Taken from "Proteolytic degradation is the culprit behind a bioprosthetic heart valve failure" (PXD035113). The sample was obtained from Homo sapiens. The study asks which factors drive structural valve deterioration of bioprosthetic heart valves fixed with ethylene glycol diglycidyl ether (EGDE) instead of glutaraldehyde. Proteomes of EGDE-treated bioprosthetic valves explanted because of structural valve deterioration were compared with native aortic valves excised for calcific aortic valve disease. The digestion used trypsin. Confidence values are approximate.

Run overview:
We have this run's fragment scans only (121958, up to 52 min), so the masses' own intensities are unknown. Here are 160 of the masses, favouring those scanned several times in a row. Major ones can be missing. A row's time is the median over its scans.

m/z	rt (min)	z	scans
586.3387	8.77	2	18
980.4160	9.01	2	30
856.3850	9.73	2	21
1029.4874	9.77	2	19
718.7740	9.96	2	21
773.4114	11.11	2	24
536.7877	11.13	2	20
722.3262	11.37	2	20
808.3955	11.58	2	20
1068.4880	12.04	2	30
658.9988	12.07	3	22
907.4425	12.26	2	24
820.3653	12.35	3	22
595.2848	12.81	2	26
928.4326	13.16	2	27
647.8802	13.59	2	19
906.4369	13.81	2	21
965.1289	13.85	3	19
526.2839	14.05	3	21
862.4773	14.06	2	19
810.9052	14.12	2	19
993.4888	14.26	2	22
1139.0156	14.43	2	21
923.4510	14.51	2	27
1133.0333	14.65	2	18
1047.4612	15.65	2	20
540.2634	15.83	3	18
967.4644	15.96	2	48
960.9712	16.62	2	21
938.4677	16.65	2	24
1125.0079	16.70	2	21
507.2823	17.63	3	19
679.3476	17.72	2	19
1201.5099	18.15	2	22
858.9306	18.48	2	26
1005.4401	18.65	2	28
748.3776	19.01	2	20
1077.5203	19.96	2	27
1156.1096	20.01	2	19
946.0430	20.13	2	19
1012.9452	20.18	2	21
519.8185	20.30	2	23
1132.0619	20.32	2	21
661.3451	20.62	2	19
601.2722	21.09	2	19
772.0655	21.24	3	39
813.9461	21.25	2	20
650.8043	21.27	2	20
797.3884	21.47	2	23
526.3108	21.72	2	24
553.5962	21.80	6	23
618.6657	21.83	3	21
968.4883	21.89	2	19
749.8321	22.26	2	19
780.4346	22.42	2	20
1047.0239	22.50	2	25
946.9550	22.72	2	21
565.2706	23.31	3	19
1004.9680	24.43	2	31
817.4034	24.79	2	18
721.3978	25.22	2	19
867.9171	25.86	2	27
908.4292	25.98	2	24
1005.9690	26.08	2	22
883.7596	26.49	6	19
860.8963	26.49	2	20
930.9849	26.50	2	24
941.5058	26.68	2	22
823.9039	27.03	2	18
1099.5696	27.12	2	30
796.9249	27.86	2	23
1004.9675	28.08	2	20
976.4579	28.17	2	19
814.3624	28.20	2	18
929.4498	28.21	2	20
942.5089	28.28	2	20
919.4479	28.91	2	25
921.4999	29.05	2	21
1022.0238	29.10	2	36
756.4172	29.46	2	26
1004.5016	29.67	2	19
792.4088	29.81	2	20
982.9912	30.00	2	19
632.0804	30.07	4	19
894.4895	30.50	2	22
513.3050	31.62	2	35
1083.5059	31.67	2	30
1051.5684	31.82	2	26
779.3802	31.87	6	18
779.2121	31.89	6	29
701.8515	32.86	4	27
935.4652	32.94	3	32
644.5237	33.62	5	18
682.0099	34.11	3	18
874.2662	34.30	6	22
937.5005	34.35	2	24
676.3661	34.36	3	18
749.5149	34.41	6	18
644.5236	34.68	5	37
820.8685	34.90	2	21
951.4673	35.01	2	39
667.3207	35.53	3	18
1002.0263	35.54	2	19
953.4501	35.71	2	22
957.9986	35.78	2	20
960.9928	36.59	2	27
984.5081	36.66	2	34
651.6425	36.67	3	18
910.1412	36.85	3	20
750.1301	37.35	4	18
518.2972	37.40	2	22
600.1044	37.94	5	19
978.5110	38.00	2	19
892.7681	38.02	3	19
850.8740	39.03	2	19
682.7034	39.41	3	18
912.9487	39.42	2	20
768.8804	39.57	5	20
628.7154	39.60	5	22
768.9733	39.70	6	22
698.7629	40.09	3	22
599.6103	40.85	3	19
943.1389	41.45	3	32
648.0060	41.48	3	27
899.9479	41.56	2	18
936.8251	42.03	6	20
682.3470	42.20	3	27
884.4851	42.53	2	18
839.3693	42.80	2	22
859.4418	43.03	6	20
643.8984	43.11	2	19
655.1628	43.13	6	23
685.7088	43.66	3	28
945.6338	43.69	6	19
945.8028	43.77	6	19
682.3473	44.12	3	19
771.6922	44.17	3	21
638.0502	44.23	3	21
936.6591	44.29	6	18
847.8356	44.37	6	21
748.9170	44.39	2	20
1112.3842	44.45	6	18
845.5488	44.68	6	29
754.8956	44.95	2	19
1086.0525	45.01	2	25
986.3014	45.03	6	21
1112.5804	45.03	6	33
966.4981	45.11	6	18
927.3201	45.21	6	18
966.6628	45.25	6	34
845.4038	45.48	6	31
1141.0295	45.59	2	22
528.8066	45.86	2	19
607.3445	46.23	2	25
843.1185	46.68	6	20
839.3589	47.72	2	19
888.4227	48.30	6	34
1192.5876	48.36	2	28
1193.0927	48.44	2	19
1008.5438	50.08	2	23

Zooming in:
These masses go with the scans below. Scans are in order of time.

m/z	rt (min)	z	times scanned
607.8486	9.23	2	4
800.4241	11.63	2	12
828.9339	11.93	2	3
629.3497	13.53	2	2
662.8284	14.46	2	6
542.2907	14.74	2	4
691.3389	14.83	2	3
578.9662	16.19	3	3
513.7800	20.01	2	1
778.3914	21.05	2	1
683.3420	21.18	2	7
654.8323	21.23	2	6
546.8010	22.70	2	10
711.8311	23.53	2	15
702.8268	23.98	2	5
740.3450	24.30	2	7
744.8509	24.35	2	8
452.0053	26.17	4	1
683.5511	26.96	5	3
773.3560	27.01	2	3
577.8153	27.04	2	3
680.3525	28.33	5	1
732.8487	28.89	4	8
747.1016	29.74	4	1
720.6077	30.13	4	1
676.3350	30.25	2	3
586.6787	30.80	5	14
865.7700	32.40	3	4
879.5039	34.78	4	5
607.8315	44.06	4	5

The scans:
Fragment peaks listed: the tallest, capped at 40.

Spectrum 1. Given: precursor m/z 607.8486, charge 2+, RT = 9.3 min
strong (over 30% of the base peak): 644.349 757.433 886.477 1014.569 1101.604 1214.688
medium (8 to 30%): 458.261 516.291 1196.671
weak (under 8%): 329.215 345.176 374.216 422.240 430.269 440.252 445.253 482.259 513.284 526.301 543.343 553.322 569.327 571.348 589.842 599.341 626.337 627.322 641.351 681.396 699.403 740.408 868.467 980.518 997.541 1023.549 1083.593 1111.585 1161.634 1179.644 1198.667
What it could be:
1) LSKELQAAQAR (99%)
Peak annotations:
ion	m/z
b3	329.22
int(SKE)	345.18
y3	374.22
a4	430.27
b4-H2O	440.25
y4	445.25
b4	458.26
y5	516.29
b5	571.35
y6-NH3	627.32
y6	644.35
b6-H2O	681.40
b6	699.40
y7-NH3	740.41
y7	757.43
y8-H2O	868.47
y8	886.48
y9-NH3	997.54
y9	1014.57
b10-NH3	1023.55
y10-H2O	1083.59
y10	1101.60
precursor	1214.69

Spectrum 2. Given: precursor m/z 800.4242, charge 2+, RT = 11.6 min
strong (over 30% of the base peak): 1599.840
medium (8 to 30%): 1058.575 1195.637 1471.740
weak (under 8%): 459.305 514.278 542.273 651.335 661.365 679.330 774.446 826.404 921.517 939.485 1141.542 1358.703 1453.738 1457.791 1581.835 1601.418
What it could be:
1) AAVYHHFISDGVRK (99%)
Peak annotations:
ion	m/z
y4	459.31
a5	514.28
b5	542.27
a6	651.34
y6	661.37
b6	679.33
y7	774.45
b7	826.40
y8	921.52
b8	939.49
y9	1058.58
b10	1141.54
y10	1195.64
y11	1358.70
b13	1453.74
precursor	1599.84

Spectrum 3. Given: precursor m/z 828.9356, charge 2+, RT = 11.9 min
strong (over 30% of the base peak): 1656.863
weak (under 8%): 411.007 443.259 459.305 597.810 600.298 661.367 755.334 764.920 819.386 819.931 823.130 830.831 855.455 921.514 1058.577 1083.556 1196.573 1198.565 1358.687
What it could be:
1) [+57.0215]-AAVYHHFISDGVRK (35%)
Peak annotations:
ion	m/z
y4	459.31
y6	661.37
precursor-H2O++	819.93
y8	921.51
y9	1058.58
b9	1083.56
b10	1198.57
y11	1358.69
precursor	1656.86

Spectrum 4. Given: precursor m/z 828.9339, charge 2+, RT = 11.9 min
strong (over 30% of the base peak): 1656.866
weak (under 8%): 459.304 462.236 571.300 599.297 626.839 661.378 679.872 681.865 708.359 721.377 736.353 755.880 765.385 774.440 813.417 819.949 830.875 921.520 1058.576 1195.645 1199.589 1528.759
What it could be:
1) [+57.0215]-AAVYHHFISDGVRK (15%)
2) AAVYH[+57.0215]HFISDGVRK (10%)
The site of the modification is ambiguous.
Peak annotations (best match):
ion	m/z
y4	459.30
b4	462.24
a5	571.30
b5	599.30
a6	708.36
b6	736.35
b13++	755.88
y7	774.44
y8	921.52
y9	1058.58
y10	1195.65
precursor	1656.87

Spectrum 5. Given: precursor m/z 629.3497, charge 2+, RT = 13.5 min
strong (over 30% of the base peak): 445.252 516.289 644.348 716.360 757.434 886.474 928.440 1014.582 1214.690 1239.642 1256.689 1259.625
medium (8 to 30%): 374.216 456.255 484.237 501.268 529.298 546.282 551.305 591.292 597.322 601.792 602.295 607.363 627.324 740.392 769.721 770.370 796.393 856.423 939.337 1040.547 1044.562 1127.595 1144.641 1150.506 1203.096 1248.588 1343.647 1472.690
What it could be:
1) LSK[+43.0058]ELQAAQAR (45%)
2) [+43.0058]-LSKELQAAQAR (40%)
The site of the modification is ambiguous.
Peak annotations (best match):
ion	m/z
y3	374.22
y4	445.25
b4-NH3	484.24
b4	501.27
y5	516.29
y9++	529.30
b5-NH3	597.32
y6-NH3	627.32
y6	644.35
y7	757.43
y8	886.47
y9-NH3	1040.55

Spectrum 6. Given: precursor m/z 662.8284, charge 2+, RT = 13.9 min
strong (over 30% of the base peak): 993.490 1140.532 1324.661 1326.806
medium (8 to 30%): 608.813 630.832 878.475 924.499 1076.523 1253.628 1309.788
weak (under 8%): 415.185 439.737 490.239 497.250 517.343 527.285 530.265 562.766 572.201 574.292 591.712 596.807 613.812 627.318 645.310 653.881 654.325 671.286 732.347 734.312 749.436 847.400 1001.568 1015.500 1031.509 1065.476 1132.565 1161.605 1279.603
What it could be:
1) ALM[+15.9949]DETMKELK (99%)
Peak annotations:
ion	m/z
y7++	439.74
int(ETMK)	490.24
y8++	497.25
y4	517.34
y10++	627.32
precursor-CH4SO++	630.83
precursor-NH3++	654.33
y6	749.44
y7	878.48
y8	993.49
b9	1065.48
y9	1140.53
y10	1253.63
precursor	1324.66

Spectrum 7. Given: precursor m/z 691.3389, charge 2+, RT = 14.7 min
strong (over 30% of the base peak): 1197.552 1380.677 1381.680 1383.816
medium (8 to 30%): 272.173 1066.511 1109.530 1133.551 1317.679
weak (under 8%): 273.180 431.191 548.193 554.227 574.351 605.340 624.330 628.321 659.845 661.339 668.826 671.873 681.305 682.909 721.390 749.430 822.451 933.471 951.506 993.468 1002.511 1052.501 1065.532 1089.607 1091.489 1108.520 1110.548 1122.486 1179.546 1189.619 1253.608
What it could be:
1) ALMD[+57.0215]ETM[+15.9949]KELK (30%)
Peak annotations:
ion	m/z
y8-CH4SO	1002.51
y8	1066.51
b9	1122.49
y9-CH4SO	1133.55
y9-H2O	1179.55
y9	1197.55

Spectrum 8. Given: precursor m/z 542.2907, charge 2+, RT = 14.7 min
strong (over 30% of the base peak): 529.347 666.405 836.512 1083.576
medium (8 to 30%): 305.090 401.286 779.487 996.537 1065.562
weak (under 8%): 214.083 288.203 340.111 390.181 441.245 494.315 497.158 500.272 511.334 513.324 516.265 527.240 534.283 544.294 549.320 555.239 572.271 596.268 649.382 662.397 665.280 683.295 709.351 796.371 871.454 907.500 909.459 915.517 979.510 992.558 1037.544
What it could be:
1) SC[+57.0215]GLHQLLR (99%)
Peak annotations:
ion	m/z
y2	288.20
b3	305.09
b7-NH3++	390.18
y3	401.29
y4-H2O	511.33
a5	527.24
y4	529.35
b5	555.24
y5-NH3	649.38
b6-H2O	665.28
y5	666.41
b6	683.30
y6	779.49
b7	796.37
y7	836.51
b8	909.46
y8-NH3	979.51
y8	996.54
precursor	1083.58

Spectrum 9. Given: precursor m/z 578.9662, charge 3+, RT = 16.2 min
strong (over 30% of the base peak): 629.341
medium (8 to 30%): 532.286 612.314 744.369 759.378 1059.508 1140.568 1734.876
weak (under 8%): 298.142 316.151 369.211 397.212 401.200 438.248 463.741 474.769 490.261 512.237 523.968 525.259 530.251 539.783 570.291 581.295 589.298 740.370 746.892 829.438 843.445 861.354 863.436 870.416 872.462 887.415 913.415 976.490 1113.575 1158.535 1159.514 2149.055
What it could be:
1) DKSKEFQLFSSPHGK (90%)
Peak annotations:
ion	m/z
y6-NH3++	298.14
y4	438.25
b5-H2O	570.29
y6	612.31
y7	759.38
b7	863.44
y8	872.46
Probable co-eluting peptide: VDTVDPPYPR (2+), giving b3 316.15, b5 530.25, y5 629.34, y6 744.37, y7 843.45, b8 887.42

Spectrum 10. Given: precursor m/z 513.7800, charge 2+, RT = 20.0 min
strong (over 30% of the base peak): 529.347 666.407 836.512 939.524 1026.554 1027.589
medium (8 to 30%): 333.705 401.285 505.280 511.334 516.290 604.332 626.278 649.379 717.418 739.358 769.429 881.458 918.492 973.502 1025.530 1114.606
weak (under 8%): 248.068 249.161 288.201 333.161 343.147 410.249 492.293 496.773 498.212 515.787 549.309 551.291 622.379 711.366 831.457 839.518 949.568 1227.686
Against scan 8, the neutral mass is about 57.02 Da lighter. Recurring here: that scan's y2, y3, y4, y5 and y7. Shifted by that mass: scan 8's b3 to 248.07, b5 to 498.21, b6 to 626.28, b7 to 739.36, y8 to 939.52.
What it could be:
1) SCGLHQLLR (99%)
Peak annotations:
ion	m/z
b3	248.07
y2	288.20
y5++	333.71
b4-H2O	343.15
y3	401.29
y7-NH3++	410.25
int(LHQL)	492.29
b5	498.21
y4-H2O	511.33
y4	529.35
b6	626.28
y5-NH3	649.38
y5	666.41
a7	711.37
b7	739.36
y7	836.51
y8	939.52
precursor	1026.55

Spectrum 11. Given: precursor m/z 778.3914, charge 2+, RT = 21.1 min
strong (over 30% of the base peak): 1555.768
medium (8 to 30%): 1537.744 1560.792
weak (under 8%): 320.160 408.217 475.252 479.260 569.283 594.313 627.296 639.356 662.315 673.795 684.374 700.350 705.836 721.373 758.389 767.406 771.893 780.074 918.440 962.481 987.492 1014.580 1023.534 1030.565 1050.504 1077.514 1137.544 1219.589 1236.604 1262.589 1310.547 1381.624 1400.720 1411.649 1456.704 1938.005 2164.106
What it could be:
1) VGYVSGWGRN[+0.9840]ANFK (99%)
Peak annotations:
ion	m/z
b3	320.16
y3	408.22
y4	479.26
y10++	569.28
y12++	700.35
b9	962.48
y9	1050.50
b10	1077.51
y10	1137.54
y11-NH3	1219.59
y11	1236.60
b12	1262.59
y13	1456.70
precursor	1555.77

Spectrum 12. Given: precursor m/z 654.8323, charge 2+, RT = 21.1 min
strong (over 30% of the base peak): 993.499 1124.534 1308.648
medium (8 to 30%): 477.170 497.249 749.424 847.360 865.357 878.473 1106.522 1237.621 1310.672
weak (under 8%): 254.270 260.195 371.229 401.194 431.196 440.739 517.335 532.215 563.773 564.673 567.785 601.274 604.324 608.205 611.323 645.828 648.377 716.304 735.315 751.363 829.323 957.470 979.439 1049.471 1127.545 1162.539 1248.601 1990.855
Compared with scan 6, this peptide measures about 15.99 Da lighter. The peaks in common include scan 6's y4, y6, y7, y8 and y8++. Moved by the same mass: scan 6's b9 to 1049.47, y9 to 1124.53, y10 to 1237.62.
What it could be:
1) ALMDETMKELK (99%)
Peak annotations:
ion	m/z
y2	260.20
y3-H2O	371.23
b4	431.20
y8++	497.25
y4	517.34
precursor-H2O++	645.83
y5	648.38
y6	749.42
y7	878.47
y8	993.50
b9	1049.47
y9-H2O	1106.52
y9	1124.53
b10	1162.54
y10	1237.62
precursor	1308.65

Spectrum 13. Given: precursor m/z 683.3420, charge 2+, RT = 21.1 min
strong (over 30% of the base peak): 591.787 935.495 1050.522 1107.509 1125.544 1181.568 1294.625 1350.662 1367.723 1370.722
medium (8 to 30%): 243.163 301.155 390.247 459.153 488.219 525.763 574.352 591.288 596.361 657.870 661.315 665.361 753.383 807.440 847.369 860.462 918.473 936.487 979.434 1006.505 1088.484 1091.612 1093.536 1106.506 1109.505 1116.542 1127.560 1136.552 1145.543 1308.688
What it could be:
1) ALMDETMK[+57.0215]ELK (45%)
2) ALMDETMKE[+57.0215]LK (20%)
3) ALMDETM[+57.0215]KELK (5%)
The site of the modification is ambiguous.
Peak annotations (best match):
ion	m/z
y8++	525.76
y4	574.35
y9++	591.29
y7-NH3	918.47
y7	935.50
y8	1050.52
b9-H2O	1088.48
b9	1106.51
y9	1181.57
y10	1294.63

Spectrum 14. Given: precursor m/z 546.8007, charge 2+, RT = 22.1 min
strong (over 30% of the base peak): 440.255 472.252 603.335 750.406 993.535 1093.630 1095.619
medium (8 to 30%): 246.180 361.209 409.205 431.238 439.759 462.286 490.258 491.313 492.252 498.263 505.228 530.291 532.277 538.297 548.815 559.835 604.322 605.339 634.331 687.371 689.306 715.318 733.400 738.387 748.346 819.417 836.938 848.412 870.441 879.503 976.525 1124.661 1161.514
What it could be:
1) VDKFLEDVK (99%)
Peak annotations:
ion	m/z
y2	246.18
y3	361.21
y7-NH3++	431.24
y7++	439.76
b4-H2O	472.25
b4	490.26
int(FLED)	505.23
precursor-NH3++	538.30
y5	603.34
y6	750.41
y8	993.54

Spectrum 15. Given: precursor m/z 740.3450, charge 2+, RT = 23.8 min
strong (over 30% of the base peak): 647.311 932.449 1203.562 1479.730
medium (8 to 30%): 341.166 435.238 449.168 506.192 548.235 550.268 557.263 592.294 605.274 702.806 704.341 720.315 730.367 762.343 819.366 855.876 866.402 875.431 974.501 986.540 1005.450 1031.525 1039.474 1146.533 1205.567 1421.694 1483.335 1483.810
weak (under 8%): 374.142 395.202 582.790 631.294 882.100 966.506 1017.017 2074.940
What it could be:
1) [+57.0215]-FEDGVLDPDYPR (65%)
2) FED[+57.0215]GVLDPDYPR (5%)
The site of the modification is ambiguous.
Peak annotations (best match):
ion	m/z
y3	435.24
b3	449.17
b4	506.19
y4	550.27
y5	647.31
y6	762.34
y7	875.43
y8	974.50
y9	1031.53
y10	1146.53

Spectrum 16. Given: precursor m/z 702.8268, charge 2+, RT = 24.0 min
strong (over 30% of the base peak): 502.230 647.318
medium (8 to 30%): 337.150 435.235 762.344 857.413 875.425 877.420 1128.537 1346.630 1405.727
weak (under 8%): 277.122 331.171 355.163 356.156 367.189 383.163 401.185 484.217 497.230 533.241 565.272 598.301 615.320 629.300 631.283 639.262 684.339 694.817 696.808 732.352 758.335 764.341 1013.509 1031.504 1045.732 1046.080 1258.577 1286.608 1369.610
What it could be:
1) FED[-18.0106]GVLDPDYPR (80%)
Peak annotations:
ion	m/z
b2	277.12
y3	435.24
y4-NH3	533.24
y11++	629.30
y5	647.32
b7	758.34
y6	762.34
y7-H2O	857.41
y7	875.43
y9-H2O	1013.51
y9	1031.50
y10	1128.54

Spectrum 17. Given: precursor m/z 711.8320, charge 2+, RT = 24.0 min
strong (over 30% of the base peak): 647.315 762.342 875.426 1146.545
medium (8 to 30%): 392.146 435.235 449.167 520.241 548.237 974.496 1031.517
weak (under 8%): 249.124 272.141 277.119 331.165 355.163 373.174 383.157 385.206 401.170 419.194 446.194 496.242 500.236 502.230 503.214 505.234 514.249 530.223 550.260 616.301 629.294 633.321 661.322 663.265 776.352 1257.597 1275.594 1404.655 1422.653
What it could be:
1) FEDGVLDPDYPR (99%)
Peak annotations:
ion	m/z
a2	249.12
b2	277.12
int(DGVL)	385.21
b3	392.15
int(EDGV)	401.17
y3	435.24
b4	449.17
a5	520.24
b5-H2O	530.22
b5	548.24
y4	550.26
a6	633.32
y5	647.32
b6	661.32
y6	762.34
b7	776.35
y7	875.43
y8	974.50
y9	1031.52
y10	1146.55
y11	1275.59
precursor	1422.65

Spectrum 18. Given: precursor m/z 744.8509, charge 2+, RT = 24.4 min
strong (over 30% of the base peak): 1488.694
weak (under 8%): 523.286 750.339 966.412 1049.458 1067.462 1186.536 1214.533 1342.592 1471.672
What it could be:
1) MREWFSETFQK (99%)
Peak annotations:
ion	m/z
y4	523.29
b5	750.34
b7	966.41
b8-H2O	1049.46
b8	1067.46
a9	1186.54
b9	1214.53
b10	1342.59
precursor	1488.69

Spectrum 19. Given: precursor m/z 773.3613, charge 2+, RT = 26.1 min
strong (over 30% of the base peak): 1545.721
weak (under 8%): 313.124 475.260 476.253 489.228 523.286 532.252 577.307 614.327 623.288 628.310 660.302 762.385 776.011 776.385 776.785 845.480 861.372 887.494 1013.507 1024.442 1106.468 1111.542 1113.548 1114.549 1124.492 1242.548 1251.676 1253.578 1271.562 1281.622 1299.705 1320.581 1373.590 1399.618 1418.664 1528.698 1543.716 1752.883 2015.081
What it could be:
1) M[+57.0215]REWFSETFQK (20%)
2) [+57.0215]-MREWFSETFQK (10%)
3) MRE[+57.0215]WFSETFQK (10%)
The site of the modification is ambiguous.
Peak annotations (best match):
ion	m/z
y4	523.29
b4	660.30
b8-H2O	1106.47
b8	1124.49
b9	1271.56
b10	1399.62
precursor	1545.72

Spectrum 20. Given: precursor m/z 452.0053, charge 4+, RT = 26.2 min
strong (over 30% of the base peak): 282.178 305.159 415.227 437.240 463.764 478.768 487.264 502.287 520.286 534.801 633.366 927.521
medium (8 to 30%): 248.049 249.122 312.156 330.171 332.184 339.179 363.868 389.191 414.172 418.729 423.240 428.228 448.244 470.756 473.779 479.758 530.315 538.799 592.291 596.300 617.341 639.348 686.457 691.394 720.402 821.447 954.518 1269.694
What it could be:
1) PVHTISHTVISLPTFR (90%)
Peak annotations:
ion	m/z
y2-NH3	305.16
y3	423.24
b8-H2O++	428.23
b8++	437.24
y4-H2O	502.29
y4	520.29
b5-H2O	530.32
b6-H2O	617.34
y5	633.37
y6	720.40
b9-H2O	954.52

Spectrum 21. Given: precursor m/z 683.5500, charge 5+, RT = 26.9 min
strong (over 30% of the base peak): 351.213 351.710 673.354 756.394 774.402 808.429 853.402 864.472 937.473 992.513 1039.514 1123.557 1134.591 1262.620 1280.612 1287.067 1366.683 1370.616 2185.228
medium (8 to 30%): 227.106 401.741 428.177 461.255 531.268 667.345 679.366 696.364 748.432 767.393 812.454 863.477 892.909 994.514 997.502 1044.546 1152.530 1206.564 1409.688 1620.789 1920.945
What it could be:
1) SKRM[+15.9949]PITYDNGFLFIHTDKPVYTPDQSVK (60%)
Peak annotations:
ion	m/z
y6	673.35
y7-H2O	756.39
y7	774.40
b7-H2O	812.45
y8	937.47
y17++	994.51
b9-CH4SO	1044.55

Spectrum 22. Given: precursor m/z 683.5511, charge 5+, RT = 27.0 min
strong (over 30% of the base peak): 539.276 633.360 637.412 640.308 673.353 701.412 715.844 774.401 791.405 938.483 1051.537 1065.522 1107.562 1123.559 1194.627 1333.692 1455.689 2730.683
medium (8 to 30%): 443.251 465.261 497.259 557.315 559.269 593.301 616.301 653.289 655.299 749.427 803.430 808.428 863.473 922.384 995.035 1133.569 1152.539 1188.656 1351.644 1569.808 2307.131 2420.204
What it could be:
1) SKRM[+15.9949]PITYDNGFLFIHTDKPVYTPDQSVK (60%)
Peak annotations:
ion	m/z
b8++	497.26
y5-NH3	559.27
b11++	640.31
y6	673.35
y7	774.40
y10	1133.57

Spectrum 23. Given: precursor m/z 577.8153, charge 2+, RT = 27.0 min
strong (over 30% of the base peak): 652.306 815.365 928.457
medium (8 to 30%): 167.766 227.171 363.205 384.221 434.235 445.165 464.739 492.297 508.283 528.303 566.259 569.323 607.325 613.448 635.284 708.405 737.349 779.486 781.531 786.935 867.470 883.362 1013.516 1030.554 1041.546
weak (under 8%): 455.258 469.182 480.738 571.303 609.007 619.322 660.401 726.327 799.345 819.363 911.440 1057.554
What it could be:
1) LLIYW[+31.9898]ASTR (90%)
Peak annotations:
ion	m/z
b2	227.17
y3	363.21
y4	434.24
y7++	464.74
int(IYW[+31.9898]A)	566.26
y5-NH3	635.28
y5	652.31
y6	815.37
y7-NH3	911.44
y7	928.46
y8	1041.55

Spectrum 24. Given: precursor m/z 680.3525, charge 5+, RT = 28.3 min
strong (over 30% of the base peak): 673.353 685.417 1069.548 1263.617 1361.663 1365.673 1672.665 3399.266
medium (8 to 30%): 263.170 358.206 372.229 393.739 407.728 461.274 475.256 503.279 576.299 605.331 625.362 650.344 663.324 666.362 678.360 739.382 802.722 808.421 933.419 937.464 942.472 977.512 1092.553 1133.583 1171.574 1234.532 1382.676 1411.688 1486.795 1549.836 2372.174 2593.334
What it could be:
1) SKRMPITYDNGFLFIHTDKPVYTPDQSVK (90%)
Peak annotations:
ion	m/z
y4	461.27
int(PITY)	475.26
b4	503.28
y5	576.30
y6	673.35
y13++	739.38
y8	937.46
b9	1092.55
y10	1133.58
b11	1263.62

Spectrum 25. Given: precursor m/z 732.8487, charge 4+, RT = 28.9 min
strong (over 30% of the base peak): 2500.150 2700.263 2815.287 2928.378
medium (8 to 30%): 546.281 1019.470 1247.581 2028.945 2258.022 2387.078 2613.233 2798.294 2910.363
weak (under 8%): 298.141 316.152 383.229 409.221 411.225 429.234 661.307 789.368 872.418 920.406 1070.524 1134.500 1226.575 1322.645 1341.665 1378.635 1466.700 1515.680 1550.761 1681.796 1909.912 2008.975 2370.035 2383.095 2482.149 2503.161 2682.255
What it could be:
1) IDSLLENDRQQTHMLDVMQDHFSR (99%)
Peak annotations:
ion	m/z
b3-H2O	298.14
b3	316.15
y3	409.22
b4-H2O	411.23
b4	429.23
y4	546.28
y5	661.31
y6	789.37
y7	920.41
y8	1019.47
b18++	1070.52
y9	1134.50
y10	1247.58
y11	1378.64
y12	1515.68
b13	1550.76
b14	1681.80
b16	1909.91
b17	2008.98
y16	2028.95
y18	2258.02
y19-NH3	2370.04
b20	2383.10
y19	2387.08
y20-H2O	2482.15
y20	2500.15
b21-NH3	2503.16
y21	2613.23
y22-H2O	2682.26
y22	2700.26
y23-NH3	2798.29
y23	2815.29
precursor	2928.38

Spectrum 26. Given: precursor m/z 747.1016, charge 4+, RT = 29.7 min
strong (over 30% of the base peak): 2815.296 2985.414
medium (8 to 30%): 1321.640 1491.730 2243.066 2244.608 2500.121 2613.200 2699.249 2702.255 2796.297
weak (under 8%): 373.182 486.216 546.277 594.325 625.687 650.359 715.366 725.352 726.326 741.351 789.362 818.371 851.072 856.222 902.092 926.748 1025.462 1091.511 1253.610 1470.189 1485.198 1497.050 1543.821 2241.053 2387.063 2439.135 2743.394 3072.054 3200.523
What it could be: no reliable match

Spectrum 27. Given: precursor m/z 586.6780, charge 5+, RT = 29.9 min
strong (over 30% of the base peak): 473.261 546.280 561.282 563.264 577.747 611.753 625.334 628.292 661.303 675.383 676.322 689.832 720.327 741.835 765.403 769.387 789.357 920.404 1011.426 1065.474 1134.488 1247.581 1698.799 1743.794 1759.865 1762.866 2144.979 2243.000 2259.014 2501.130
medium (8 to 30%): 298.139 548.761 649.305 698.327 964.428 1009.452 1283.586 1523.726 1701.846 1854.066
What it could be:
1) IDSLLEN[+0.9840]DRQQTHMLDVMQDHFSR (50%)
2) IDSLLENDRQQ[+0.9840]THMLDVMQDHFSR (20%)
3) IDSLLENDRQ[+0.9840]QTHMLDVMQDHFSR (20%)
The site of the modification is ambiguous.
Peak annotations (best match):
ion	m/z
b3-H2O	298.14
y4	546.28
y5	661.30
y6	789.36
y7	920.40
y9	1134.49
y10	1247.58
y18	2259.01
y20	2501.13

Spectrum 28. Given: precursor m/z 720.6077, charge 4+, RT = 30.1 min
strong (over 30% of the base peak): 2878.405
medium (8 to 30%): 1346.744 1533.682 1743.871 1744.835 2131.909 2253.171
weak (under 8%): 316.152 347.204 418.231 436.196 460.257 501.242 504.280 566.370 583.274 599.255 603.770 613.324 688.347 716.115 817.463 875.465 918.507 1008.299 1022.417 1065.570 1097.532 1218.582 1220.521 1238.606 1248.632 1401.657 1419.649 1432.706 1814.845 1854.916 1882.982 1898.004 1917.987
What it could be:
1) KGDTFSC[+57.0215]MVGHEALPLAFTQK[+57.0215]TIDR (35%)
Peak annotations:
ion	m/z
y4	504.28
precursor-H2O++++	716.12
y6	817.46
y7	918.51
y8	1065.57
b11	1220.52
y11	1346.74
b14	1533.68
b17	1814.85

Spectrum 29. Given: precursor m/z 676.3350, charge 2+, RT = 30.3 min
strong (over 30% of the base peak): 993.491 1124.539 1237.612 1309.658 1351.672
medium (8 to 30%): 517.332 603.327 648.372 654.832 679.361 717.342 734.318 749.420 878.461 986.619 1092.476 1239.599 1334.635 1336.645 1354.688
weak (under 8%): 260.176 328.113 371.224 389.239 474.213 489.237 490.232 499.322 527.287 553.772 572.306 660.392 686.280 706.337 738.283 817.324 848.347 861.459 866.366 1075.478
Compared with scan 12, the neutral mass is about 43.01 Da heavier. Recurring here: that scan's y4, y5, y6, y7, y8, y9 and y10. Moved by the same mass: scan 12's b9 to 1092.48.
What it could be:
1) [+43.0058]-ALMDETMKELK (85%)
Peak annotations:
ion	m/z
y3-H2O	371.22
y3	389.24
int(ETMK)	490.23
y4-H2O	499.32
y4	517.33
y5	648.37
b6-H2O	686.28
y6	749.42
b7-H2O	817.32
y7	878.46
y8	993.49
b9	1092.48
y9	1124.54
y10	1237.61

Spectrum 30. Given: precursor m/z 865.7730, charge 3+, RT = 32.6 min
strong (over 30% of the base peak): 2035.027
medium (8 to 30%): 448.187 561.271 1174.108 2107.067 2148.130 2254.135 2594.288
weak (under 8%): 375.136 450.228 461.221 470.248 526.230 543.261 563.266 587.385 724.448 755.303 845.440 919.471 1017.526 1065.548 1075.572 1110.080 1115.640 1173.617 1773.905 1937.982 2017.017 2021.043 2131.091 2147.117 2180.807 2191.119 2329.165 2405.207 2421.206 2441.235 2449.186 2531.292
What it could be:
1) TM[+15.9949]QALPYSTVGNSNN[+0.9840]YLHLSVLR (50%)
2) TM[+15.9949]QALPYSTVGN[+0.9840]SNNYLHLSVLR (10%)
3) TM[+15.9949]QALPYSTVGNSNNYLHLSVLR isolated at M+1 (10%)
4) TM[+15.9949]QALPYSTVGNSN[+0.9840]NYLHLSVLR (10%)
Peak annotations (best match):
ion	m/z
b4	448.19
b5-H2O	543.26
b5	561.27
y5	587.39
y6	724.45
y19-H2O++	1065.55
y20++	1110.08
y21++	1174.11
y17	1937.98
y18-H2O	2017.02
y18	2035.03
y19-NH3	2131.09
y19	2148.13

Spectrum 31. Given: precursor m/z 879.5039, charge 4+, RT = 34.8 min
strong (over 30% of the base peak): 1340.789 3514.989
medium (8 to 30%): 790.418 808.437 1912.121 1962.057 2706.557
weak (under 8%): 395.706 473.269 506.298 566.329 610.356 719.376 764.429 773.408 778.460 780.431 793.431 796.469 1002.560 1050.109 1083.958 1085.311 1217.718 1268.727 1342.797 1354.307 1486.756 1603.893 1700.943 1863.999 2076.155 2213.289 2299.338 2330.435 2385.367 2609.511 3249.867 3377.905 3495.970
What it could be:
1) HQQTVTIPPKSSLSVPYVIVPLKTGLQEVEVK (90%)
Peak annotations:
ion	m/z
b13+++	473.27
int(PPKSSL)	610.36
b7-H2O	790.42
b15-H2O++	793.43
b7	808.44
y9	1002.56
y30+++	1083.96
y12	1340.79
y25++	1354.31
b15	1603.89
b16	1700.94
b17	1864.00
y17	1912.12
b19	2076.16
b22	2385.37
y30	3249.87
y31	3377.91
precursor	3514.99

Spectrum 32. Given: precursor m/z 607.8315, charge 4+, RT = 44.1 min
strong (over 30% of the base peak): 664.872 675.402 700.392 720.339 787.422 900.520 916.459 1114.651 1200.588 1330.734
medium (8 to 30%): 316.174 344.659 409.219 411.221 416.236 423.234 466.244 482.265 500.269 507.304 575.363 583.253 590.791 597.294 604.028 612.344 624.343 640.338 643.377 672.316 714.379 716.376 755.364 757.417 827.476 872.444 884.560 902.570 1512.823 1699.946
What it could be:
1) N[+0.9840]GKVGLSGMAIADVTLLSGFHALR (80%)
Peak annotations:
ion	m/z
y9++	507.30
b7-NH3	640.34
y5	643.38
y12++	664.87
y6	700.39
b8	714.38
y7	787.42
y8	900.52
b10	916.46
y10	1114.65

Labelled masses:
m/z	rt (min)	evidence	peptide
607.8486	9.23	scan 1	LSKELQAAQAR
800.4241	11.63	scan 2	AAVYHHFISDGVRK
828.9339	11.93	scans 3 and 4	[+57.0215]-AAVYHHFISDGVRK (only a guess)
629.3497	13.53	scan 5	LSK[+43.0058]ELQAAQAR (site uncertain)
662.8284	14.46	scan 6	ALM[+15.9949]DETMKELK
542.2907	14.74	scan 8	SC[+57.0215]GLHQLLR
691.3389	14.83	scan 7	ALMD[+57.0215]ETM[+15.9949]KELK (only a guess)
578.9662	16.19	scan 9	DKSKEFQLFSSPHGK
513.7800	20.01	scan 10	SCGLHQLLR
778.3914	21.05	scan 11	VGYVSGWGRN[+0.9840]ANFK
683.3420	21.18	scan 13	ALMDETMK[+57.0215]ELK (only a guess)
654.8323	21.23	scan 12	ALMDETMKELK
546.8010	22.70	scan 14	VDKFLEDVK
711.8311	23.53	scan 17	FEDGVLDPDYPR
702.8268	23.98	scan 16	FED[-18.0106]GVLDPDYPR (uncertain)
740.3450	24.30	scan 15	[+57.0215]-FEDGVLDPDYPR (uncertain)
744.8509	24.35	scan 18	MREWFSETFQK
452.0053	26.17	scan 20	PVHTISHTVISLPTFR
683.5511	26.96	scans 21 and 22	SKRM[+15.9949]PITYDNGFLFIHTDKPVYTPDQSVK (uncertain)
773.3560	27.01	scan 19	M[+57.0215]REWFSETFQK (only a guess)
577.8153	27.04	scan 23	LLIYW[+31.9898]ASTR
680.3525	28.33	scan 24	SKRMPITYDNGFLFIHTDKPVYTPDQSVK
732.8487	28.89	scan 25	IDSLLENDRQQTHMLDVMQDHFSR
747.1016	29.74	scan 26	unknown
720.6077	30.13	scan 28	KGDTFSC[+57.0215]MVGHEALPLAFTQK[+57.0215]TIDR (only a guess)
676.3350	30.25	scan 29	[+43.0058]-ALMDETMKELK
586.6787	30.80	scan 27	IDSLLEN[+0.9840]DRQQTHMLDVMQDHFSR (site uncertain)
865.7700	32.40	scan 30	TM[+15.9949]QALPYSTVGNSNN[+0.9840]YLHLSVLR (modification uncertain)
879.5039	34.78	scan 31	HQQTVTIPPKSSLSVPYVIVPLKTGLQEVEVK
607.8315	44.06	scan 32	N[+0.9840]GKVGLSGMAIADVTLLSGFHALR (uncertain)